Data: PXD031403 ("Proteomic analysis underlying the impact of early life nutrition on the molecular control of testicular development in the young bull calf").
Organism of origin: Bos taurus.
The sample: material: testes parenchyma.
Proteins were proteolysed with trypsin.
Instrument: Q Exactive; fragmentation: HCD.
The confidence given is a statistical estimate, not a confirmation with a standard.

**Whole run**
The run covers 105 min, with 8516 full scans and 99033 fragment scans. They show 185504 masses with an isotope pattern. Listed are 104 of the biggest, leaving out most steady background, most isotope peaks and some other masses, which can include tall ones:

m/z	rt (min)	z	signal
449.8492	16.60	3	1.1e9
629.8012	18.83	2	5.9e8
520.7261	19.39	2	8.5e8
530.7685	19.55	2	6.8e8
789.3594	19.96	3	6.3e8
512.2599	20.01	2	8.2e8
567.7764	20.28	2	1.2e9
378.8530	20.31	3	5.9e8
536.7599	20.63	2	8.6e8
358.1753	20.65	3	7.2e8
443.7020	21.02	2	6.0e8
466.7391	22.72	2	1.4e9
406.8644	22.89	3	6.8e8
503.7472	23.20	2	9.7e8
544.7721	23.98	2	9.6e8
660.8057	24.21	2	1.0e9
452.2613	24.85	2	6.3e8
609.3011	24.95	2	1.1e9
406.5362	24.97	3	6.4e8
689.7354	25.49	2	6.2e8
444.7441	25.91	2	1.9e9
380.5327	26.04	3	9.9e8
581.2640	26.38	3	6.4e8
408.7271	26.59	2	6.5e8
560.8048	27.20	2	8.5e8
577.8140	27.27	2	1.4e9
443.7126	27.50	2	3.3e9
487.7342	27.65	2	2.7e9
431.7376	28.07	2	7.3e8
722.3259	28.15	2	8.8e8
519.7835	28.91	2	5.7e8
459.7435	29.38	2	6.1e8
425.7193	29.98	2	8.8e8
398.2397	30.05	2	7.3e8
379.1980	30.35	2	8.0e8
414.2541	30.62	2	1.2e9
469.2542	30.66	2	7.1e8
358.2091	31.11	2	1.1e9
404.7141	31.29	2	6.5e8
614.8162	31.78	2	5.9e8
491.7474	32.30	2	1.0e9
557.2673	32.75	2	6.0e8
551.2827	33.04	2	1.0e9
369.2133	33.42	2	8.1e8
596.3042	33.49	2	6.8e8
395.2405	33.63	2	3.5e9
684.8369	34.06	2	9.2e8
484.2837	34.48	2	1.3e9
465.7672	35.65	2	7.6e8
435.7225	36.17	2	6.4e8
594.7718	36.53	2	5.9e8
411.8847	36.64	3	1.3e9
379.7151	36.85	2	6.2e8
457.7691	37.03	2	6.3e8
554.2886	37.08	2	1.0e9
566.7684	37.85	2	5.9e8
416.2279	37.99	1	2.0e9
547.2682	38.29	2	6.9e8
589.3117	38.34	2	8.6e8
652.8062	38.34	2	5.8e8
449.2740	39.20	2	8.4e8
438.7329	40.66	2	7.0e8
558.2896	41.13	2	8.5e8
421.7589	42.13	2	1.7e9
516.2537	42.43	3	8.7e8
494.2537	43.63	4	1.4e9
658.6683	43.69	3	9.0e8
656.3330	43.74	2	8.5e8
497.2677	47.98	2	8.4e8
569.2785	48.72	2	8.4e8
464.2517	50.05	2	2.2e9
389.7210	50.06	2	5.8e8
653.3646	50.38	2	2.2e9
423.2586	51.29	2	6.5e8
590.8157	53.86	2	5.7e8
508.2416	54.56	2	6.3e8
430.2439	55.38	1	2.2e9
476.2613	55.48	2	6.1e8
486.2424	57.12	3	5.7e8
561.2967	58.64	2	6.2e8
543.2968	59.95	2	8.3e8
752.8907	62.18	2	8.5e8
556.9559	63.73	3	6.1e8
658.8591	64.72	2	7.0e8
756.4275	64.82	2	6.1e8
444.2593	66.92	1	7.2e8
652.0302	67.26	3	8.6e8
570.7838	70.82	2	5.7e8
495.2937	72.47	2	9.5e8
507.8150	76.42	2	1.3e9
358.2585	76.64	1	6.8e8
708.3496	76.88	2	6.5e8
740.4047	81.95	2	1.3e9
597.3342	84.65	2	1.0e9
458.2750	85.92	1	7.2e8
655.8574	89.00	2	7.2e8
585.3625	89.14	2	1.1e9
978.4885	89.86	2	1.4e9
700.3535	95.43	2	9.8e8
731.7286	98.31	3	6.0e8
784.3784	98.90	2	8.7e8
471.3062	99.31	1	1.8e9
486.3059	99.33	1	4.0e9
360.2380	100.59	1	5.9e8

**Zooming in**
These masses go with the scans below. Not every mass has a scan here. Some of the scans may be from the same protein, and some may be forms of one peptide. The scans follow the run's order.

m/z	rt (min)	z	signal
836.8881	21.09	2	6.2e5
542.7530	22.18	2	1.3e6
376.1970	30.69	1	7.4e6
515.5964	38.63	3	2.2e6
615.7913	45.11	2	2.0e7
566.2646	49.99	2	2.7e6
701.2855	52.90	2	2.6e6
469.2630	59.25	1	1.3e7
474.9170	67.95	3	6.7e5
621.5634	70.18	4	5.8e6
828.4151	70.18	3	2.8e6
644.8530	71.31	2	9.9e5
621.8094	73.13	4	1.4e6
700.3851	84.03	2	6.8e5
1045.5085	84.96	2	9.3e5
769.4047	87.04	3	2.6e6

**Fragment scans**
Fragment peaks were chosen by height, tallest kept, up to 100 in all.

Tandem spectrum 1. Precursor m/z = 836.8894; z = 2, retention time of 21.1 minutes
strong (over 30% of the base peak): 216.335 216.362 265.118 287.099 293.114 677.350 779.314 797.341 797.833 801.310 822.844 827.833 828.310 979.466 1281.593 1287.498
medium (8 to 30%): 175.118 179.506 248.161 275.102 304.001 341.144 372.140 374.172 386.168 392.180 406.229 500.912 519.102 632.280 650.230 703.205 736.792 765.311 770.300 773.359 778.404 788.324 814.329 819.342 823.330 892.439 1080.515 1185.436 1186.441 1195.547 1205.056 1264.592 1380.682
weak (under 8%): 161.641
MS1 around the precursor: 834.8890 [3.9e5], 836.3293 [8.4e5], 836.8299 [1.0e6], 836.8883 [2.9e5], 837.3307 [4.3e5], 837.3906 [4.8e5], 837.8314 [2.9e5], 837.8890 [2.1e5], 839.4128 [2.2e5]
Candidate peptides:
1. EYVSNTSNTPSSSATK [0.99]
Peaks accounted for:
248.161,y2 +TK
406.229,y4 +SA
677.350,y7 +PSS
778.404,y8 +T
892.439,y9 +N
979.466,y10 +S
1080.515,y11 +T
1281.593,y13 +SN
1380.682,y14 +V
293.114,b2 +EY
392.180,b3 +V
275.102,b2-H2O
374.172,b3-H2O
265.118,a2

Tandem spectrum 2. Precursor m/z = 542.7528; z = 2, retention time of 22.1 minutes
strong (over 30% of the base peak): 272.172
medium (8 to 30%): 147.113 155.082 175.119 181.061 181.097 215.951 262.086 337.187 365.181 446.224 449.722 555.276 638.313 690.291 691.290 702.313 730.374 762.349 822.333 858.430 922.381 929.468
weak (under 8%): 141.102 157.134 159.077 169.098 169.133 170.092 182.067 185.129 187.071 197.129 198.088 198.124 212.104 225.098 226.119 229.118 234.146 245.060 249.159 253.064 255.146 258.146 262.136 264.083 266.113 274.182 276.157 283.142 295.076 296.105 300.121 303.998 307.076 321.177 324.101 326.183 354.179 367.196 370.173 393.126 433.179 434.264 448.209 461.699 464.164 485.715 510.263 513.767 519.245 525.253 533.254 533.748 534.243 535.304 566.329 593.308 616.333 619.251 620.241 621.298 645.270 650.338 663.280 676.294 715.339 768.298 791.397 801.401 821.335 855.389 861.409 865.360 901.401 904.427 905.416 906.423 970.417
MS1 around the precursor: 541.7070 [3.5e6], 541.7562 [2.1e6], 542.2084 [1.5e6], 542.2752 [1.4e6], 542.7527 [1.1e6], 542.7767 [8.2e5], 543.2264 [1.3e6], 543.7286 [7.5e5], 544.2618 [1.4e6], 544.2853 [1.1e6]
Candidate peptides:
1. EGPVM[+15.9949]STGYK [0.90]
Peaks accounted for:
147.113,y1 +K
367.196,y3 +GY
555.276,y5 +ST
702.313,y6 +M[+15.9949]
449.722,y8^2+ +PV
187.071,b2 +EG
638.313,y6-CH4SO
266.113,b3-H2O
365.181,b4-H2O
159.077,a2
533.748,prec-H2O^2+
534.243,prec-NH3^2+

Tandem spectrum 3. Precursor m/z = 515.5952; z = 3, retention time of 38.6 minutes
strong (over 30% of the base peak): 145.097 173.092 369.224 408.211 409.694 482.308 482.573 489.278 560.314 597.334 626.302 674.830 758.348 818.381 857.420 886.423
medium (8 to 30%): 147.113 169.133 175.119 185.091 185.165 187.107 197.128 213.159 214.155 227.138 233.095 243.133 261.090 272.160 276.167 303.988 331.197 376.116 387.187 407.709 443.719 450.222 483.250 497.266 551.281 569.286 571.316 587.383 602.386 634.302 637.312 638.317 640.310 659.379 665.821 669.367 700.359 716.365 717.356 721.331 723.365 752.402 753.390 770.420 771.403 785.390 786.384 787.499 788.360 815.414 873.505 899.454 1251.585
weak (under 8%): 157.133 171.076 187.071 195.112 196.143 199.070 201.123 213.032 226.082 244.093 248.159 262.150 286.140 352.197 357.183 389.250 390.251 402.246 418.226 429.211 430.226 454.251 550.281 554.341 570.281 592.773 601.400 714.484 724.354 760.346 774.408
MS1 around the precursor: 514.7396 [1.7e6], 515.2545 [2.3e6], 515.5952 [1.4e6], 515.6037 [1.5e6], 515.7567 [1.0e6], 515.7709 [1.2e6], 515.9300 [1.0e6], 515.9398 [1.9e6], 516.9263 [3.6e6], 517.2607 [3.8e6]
Candidate peptides:
1. VPPPAETHFYSATK [0.99]
Peaks accounted for:
147.113,y1 +K
248.159,y2 +T
569.286,y5 +YSA
716.365,y6 +F
1251.585,y11
626.302,y11^2+
674.830,y12^2+ +P
450.222,y12^3+
723.365,y13^2+ +P
482.573,y13^3+
197.128,b2 +VP
570.281,b10^2+
551.281,y5-H2O
665.821,y12-H2O^2+
276.167,b3-H2O
640.310,b12-H2O^2+
169.133,a2
Probably co-isolated: LRETAEADVASLNR (3+), giving y1 175.119, y3 402.246, y4 489.278, y5 560.314, b5 571.316, y6 659.379, b6 700.359, b7 771.403, y7 774.408, b8 886.423

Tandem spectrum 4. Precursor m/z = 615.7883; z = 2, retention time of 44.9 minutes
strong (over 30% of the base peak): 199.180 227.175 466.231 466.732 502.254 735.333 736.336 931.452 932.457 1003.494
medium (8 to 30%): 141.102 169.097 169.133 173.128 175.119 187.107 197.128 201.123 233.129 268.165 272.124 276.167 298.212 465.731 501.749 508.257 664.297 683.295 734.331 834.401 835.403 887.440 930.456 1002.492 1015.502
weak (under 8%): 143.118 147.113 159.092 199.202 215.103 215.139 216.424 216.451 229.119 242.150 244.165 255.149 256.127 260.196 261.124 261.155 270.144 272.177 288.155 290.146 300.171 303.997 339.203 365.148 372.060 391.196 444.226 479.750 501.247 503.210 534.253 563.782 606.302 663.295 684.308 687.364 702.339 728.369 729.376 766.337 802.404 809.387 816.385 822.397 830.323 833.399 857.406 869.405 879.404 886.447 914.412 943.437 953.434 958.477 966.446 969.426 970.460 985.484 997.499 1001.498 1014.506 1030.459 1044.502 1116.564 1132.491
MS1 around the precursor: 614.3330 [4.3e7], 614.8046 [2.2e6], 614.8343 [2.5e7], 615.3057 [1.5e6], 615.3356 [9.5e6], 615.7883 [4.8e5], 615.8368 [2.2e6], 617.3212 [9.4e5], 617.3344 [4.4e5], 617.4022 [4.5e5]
Candidate peptides:
1. SLSLM[+15.9949]YESER [0.90]
Peaks accounted for:
175.119,y1 +R
391.196,y3 +SE
683.295,y5 +YE
830.323,y6 +M[+15.9949]
943.437,y7 +L
1030.459,y8 +S
201.123,b2 +SL
288.155,b3 +S
503.210,y4-NH3
766.337,y6-CH4SO
966.446,y8-CH4SO
270.144,b3-H2O
173.128,a2
Probably co-isolated: LIAPVAEEETR (2+), giving b2 227.175, y2 276.167, b3 298.212, y4 534.253, y5 663.295, y6 734.331, y7 833.399, y8 930.456

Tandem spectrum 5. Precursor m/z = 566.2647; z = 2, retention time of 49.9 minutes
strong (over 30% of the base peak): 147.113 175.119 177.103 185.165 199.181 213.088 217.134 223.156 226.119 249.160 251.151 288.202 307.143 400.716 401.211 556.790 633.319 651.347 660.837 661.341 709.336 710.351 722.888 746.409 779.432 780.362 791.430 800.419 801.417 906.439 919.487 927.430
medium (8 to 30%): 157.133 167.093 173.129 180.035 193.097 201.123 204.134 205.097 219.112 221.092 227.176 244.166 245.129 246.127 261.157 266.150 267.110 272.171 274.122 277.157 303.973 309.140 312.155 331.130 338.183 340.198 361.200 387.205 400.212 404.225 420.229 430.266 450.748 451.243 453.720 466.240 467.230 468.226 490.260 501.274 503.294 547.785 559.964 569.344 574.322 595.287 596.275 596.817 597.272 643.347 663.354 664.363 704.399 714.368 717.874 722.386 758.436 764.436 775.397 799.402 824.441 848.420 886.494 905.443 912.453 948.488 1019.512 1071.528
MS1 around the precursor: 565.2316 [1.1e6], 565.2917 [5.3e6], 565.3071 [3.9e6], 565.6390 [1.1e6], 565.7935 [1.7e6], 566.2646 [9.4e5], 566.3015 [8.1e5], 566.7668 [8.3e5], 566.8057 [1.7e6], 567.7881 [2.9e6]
Candidate peptides:
1. GFFANEQYR [0.90]
Peaks accounted for:
175.119,y1 +R
338.183,y2 +Y
466.240,y3 +Q
595.287,y4 +E
709.336,y5 +N
780.362,y6 +A
927.430,y7 +F
205.097,b2 +GF
177.103,a2

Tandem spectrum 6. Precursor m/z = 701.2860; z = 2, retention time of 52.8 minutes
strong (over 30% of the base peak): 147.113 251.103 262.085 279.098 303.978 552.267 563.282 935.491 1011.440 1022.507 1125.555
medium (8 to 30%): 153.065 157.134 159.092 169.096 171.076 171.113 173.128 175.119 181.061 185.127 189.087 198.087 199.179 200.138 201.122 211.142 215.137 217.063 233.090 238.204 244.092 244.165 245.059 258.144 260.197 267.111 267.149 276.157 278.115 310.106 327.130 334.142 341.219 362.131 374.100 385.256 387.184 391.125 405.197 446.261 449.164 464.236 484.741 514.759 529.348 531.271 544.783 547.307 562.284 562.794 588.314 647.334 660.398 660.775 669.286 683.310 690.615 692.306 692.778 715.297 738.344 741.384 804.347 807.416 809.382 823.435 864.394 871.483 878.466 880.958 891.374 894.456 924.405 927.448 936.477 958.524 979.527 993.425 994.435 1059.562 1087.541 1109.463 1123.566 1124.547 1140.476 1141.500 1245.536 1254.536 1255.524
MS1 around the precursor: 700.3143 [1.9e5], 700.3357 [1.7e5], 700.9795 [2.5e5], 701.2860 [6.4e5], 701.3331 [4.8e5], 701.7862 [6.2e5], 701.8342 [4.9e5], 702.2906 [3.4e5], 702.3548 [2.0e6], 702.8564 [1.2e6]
Candidate peptides:
1. M[+15.9949]NESDAWFEEK [0.99]
Peaks accounted for:
147.113,y1 +K
276.157,y2 +E
405.197,y3 +E
552.267,y4 +F
738.344,y5 +W
809.382,y6 +A
924.405,y7 +D
1011.440,y8 +S
1140.476,y9 +E
1254.536,y10 +N
262.085,b2 +M[+15.9949]N
391.125,b3 +E
258.144,y2-H2O
387.184,y3-H2O
993.425,y8-H2O
198.087,b2-CH4SO
245.059,b2-NH3
327.130,b3-CH4SO
374.100,b3-NH3
669.286,prec-CH4SO^2+
692.778,prec-NH3^2+
159.092,W immonium
994.435,y8-H2O iso1
Probably co-isolated: DYTSGAM[+15.9949]LTGELK (2+), giving y2 260.197, b2 279.098, y4 446.261, y5 547.307, y8 878.466, y9 935.491, y11 1123.566

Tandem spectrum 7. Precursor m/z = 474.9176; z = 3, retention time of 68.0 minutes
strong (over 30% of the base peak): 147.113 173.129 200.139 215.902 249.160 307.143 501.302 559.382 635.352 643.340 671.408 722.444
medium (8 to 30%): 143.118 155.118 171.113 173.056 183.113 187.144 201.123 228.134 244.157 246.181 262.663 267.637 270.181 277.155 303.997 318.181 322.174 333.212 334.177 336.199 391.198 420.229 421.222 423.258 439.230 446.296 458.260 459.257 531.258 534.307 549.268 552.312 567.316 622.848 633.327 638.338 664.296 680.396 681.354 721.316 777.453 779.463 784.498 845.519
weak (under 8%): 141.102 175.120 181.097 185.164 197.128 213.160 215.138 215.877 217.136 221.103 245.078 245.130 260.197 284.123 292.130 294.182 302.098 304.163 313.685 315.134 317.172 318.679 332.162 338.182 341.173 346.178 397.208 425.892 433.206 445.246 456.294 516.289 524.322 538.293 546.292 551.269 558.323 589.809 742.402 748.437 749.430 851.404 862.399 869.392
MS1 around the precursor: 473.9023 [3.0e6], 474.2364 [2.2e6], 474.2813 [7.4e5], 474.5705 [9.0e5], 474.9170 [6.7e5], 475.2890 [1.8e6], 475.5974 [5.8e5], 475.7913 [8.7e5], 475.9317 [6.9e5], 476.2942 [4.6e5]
Candidate peptides:
1. FPGELHVPLEER [0.90]
Peaks accounted for:
175.120,y1 +R
304.163,y2 +E
433.206,y3 +E
546.292,y4 +L
643.340,y5 +P
322.174,y5^2+
742.402,y6 +V
589.809,y10^2+
638.338,y11^2+ +P
425.892,y11^3+
245.130,b2 +FP
341.173,b6^2+
439.230,b8^2+ +VP
332.162,b6-H2O^2+
217.136,a2
Probably co-isolated: SLHTLFGDELC[+57.0215]K (3+), giving y1 147.113, b2 201.123, y2 307.143, b3 338.182, y3 420.229, y4 549.268, b5 552.312, y5 664.296, y6 721.316

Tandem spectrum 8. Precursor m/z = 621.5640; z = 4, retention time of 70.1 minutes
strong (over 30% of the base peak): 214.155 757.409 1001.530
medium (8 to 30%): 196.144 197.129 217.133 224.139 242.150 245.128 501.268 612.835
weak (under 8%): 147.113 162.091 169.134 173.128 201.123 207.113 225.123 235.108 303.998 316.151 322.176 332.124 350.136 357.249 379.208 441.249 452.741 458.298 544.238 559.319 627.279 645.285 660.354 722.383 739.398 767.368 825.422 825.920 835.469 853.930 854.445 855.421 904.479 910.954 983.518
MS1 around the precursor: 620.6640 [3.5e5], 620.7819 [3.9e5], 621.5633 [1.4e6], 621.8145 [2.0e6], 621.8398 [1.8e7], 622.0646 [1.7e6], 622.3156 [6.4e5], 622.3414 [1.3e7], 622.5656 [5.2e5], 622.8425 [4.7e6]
Candidate peptides:
1. FSDLSLNGPQDHSHLLYSTVPR [0.90]
Peaks accounted for:
559.319,y5
722.383,y6 +Y
835.469,y7 +L
825.422,y14^2+
853.930,y15^2+ +G
910.954,y16^2+ +N
235.108,b2 +FS
350.136,b3 +D
332.124,b3-H2O
207.113,a2
825.920,y14^2+ iso1

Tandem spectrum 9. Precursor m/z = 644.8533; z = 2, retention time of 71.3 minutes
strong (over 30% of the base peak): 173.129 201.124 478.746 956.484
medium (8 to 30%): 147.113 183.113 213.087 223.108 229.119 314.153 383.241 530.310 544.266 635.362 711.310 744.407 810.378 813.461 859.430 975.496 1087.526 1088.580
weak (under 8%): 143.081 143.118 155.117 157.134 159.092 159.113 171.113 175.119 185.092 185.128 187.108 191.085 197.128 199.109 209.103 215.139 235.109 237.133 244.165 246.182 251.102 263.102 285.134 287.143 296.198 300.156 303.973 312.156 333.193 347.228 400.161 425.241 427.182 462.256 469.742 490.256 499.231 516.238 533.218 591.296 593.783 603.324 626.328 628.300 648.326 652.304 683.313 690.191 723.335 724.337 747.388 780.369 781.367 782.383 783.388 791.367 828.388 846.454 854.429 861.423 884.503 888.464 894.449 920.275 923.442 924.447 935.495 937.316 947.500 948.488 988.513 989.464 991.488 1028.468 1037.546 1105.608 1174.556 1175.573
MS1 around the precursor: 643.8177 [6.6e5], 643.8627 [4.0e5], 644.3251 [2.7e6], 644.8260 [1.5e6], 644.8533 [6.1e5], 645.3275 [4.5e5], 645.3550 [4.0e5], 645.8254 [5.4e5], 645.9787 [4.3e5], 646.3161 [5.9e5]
Candidate peptides:
1. TVISGDLLIDDK [0.99]
Peaks accounted for:
147.113,y1 +K
490.256,y4 +IDD
603.324,y5 +L
888.464,y8 +GDL
975.496,y9 +S
1088.580,y10 +I
201.124,b2 +TV
183.113,b2-H2O
296.198,b3-H2O
173.129,a2

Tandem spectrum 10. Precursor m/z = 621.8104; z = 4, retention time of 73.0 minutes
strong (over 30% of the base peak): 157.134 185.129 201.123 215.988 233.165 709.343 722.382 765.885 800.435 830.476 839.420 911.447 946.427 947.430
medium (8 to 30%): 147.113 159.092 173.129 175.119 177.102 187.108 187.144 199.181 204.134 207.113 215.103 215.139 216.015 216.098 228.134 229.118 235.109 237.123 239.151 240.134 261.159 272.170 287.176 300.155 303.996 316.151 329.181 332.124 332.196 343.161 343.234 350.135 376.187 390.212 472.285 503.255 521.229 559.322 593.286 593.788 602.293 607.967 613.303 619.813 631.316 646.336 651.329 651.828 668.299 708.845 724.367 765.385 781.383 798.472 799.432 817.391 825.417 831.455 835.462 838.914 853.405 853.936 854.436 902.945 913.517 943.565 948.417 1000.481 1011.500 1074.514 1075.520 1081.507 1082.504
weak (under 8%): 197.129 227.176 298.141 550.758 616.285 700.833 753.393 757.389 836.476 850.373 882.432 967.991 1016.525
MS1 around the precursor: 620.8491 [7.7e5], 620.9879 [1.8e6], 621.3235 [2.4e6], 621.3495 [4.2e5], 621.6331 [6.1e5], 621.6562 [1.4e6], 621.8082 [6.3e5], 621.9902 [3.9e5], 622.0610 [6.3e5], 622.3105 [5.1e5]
Relative to scan 8, the neutral mass is about 0.99 Da heavier. Recurring here: scan 8's b2, b3, y5, y6, y7, y14^2+ and y15^2+. Shifted by that mass, divided by the ion's charge: that scan's y16^2+ to 911.447.
Candidate peptides:
1. FSDLSLN[+0.9840]GPQDHSHLLYSTVPR [0.95]
Peaks accounted for:
175.119,y1 +R
272.170,y2 +P
472.285,y4 +TV
559.322,y5 +S
722.382,y6 +Y
835.462,y7 +L
825.417,y14^2+
853.936,y15^2+ +G
911.447,y16^2+ +N[+0.9840]
607.967,y16^3+
967.991,y17^2+ +L
1011.500,y18^2+ +S
235.109,b2 +FS
350.135,b3 +D
228.134,y4-NH3^2+
646.336,y11-H2O^2+
902.945,y16-NH3^2+
332.124,b3-H2O
207.113,a2
854.436,y15^2+ iso1

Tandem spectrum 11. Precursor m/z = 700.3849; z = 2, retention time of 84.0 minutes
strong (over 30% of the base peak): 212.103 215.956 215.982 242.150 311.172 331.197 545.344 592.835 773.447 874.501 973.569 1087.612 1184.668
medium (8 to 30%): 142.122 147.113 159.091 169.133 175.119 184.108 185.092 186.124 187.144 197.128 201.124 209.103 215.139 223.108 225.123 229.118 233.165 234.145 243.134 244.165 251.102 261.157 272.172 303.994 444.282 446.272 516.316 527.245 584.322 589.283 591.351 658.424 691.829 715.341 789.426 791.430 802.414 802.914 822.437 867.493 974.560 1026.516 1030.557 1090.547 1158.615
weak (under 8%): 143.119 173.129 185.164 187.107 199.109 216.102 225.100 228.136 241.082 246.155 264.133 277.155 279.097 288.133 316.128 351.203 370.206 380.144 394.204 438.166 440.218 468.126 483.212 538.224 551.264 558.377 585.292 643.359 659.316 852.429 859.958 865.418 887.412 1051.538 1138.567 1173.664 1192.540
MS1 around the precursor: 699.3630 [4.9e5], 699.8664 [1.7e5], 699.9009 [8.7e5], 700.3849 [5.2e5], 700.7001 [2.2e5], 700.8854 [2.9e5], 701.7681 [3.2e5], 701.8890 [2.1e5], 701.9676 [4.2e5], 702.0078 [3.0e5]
Candidate peptides:
1. LQQYYLFIPSK [0.99]
Peaks accounted for:
147.113,y1 +K
234.145,y2 +S
331.197,y3 +P
444.282,y4 +I
591.351,y5 +F
867.493,y7 +YL
1030.557,y8 +Y
1158.615,y9 +Q
242.150,b2 +LQ
370.206,b3 +Q
225.123,b2-NH3
Probably co-isolated: LTPNVTDIVSIAR (2+), giving y1 175.119, b2 215.139, y2 246.155, y4 446.272, y5 545.344, y6 658.424, y7 773.447, y8 874.501, y9 973.569, y10 1087.612, y11 1184.668

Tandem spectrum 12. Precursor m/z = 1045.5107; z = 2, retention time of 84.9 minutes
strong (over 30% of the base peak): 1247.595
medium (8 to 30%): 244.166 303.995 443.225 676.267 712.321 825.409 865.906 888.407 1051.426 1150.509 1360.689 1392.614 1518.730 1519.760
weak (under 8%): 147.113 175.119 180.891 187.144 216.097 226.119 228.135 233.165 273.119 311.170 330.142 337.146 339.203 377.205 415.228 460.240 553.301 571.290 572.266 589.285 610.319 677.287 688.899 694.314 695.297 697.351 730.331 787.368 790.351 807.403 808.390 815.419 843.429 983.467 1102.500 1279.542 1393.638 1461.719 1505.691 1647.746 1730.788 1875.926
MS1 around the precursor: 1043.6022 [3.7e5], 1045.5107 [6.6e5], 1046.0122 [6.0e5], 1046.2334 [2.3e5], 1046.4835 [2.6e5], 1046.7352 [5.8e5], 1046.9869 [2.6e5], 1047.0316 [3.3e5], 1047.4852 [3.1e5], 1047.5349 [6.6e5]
Candidate peptides:
1. SQGGLEGTIPYVTTDYNFK [0.99]
Peaks accounted for:
147.113,y1 +K
571.290,y4 +YNF
787.368,y6 +TD
888.407,y7 +T
1247.595,y10 +PYV
1360.689,y11 +I
1461.719,y12 +T
1518.730,y13 +G
216.097,b2 +SQ
273.119,b3 +G
330.142,b4 +G
443.225,b5 +L
572.266,b6 +E
730.331,b8 +GT
843.429,b9 +I
712.321,b8-H2O
825.409,b9-H2O
415.228,a5
815.419,a9
228.135,int(GGL)
Probably co-isolated: VMQPQILEVNFNPDC[+57.0215]ER (2+), giving y1 175.119, y5 676.267, y8 1051.426, y10 1279.542, y11 1392.614

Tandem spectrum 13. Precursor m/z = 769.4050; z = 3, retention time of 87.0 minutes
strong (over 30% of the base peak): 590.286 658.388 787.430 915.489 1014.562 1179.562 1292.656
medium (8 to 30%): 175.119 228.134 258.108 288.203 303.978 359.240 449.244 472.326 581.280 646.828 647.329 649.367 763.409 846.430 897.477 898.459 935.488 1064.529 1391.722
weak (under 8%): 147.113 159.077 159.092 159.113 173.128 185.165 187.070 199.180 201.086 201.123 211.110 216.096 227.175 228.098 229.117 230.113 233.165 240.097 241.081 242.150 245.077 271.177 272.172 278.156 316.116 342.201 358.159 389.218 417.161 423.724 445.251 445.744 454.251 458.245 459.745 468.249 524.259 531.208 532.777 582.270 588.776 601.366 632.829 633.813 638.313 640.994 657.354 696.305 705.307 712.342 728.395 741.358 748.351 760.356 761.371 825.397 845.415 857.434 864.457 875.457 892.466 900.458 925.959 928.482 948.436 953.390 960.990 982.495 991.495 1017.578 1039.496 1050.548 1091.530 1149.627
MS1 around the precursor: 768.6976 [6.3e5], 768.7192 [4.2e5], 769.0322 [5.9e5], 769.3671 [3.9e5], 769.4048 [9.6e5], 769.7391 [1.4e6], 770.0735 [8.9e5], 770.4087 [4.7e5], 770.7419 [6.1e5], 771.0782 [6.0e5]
Candidate peptides:
1. LIEHGVNTAEDLVQEGELAIR [0.99]
Peaks accounted for:
175.119,y1 +R
288.203,y2 +I
359.240,y3 +A
472.326,y4 +L
601.366,y5 +E
658.388,y6 +G
787.430,y7 +E
915.489,y8 +Q
458.245,y8^2+
1014.562,y9 +V
227.175,b2 +LI
649.367,b6
763.409,b7 +N
864.457,b8 +T
935.488,b9 +A
468.249,b9^2+
1064.529,b10 +E
532.777,b10^2+
1179.562,b11 +D
590.286,b11^2+
1292.656,b12 +L
646.828,b12^2+
1391.722,b13 +V
271.177,y2-NH3
897.477,y8-H2O
898.459,y8-NH3
449.244,y8-H2O^2+
423.724,b8-H2O^2+
524.259,b10-NH3^2+
581.280,b11-H2O^2+
638.313,b12-NH3^2+
199.180,a2
159.077,int(EG-CO)
187.070,int(EG)
201.086,int(AE)
201.123,int(DL-CO)
216.096,int(NT)
228.134,int(VQ)
229.117,int(DL)
230.113,int(QE-CO)
240.097,int(QE-H2O)
245.077,int(ED)
258.108,int(QE)
316.116,int(AED)
358.159,int(EDL)
417.161,int(TAED)
647.329,b12^2+ iso1

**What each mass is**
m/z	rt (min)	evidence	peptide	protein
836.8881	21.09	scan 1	EYVSNTSNTPSSSATK	USP53
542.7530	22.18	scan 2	EGPVM[+15.9949]STGYK	NOL9
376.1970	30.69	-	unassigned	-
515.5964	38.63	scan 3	VPPPAETHFYSATK	DHRS11
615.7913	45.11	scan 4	SLSLM[+15.9949]YESER	SNAP29
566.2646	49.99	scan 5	GFFANEQYR	NT5C
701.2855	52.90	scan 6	M[+15.9949]NESDAWFEEK	SNX2
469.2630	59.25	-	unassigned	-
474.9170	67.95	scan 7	FPGELHVPLEER	NT5C
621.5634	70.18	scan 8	FSDLSLNGPQDHSHLLYSTVPR	CTNND1
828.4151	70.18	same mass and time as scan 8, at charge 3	FSDLSLNGPQDHSHLLYSTVPR	CTNND1
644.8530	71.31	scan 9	TVISGDLLIDDK	NT5C
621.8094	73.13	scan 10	FSDLSLN[+0.9840]GPQDHSHLLYSTVPR	CTNND1
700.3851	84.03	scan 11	LQQYYLFIPSK	DDX47
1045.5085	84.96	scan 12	SQGGLEGTIPYVTTDYNFK	NOL9
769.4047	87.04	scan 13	LIEHGVNTAEDLVQEGELAIR	CRLF3

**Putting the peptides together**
- Scans 2 and 12: 2 peptides of Polynucleotide 5'-hydroxyl-kinase NOL9 (NOL9, E1BPN0). These scans cover residues 478-487 and 644-662 of its 694 residues.
- Scans 5, 7 and 9: 3 peptides of 5', 3'-nucleotidase, cytosolic (NT5C, G3X6X2). These scans cover residues 118-129, 131-139 and 255-266 of its 330 residues.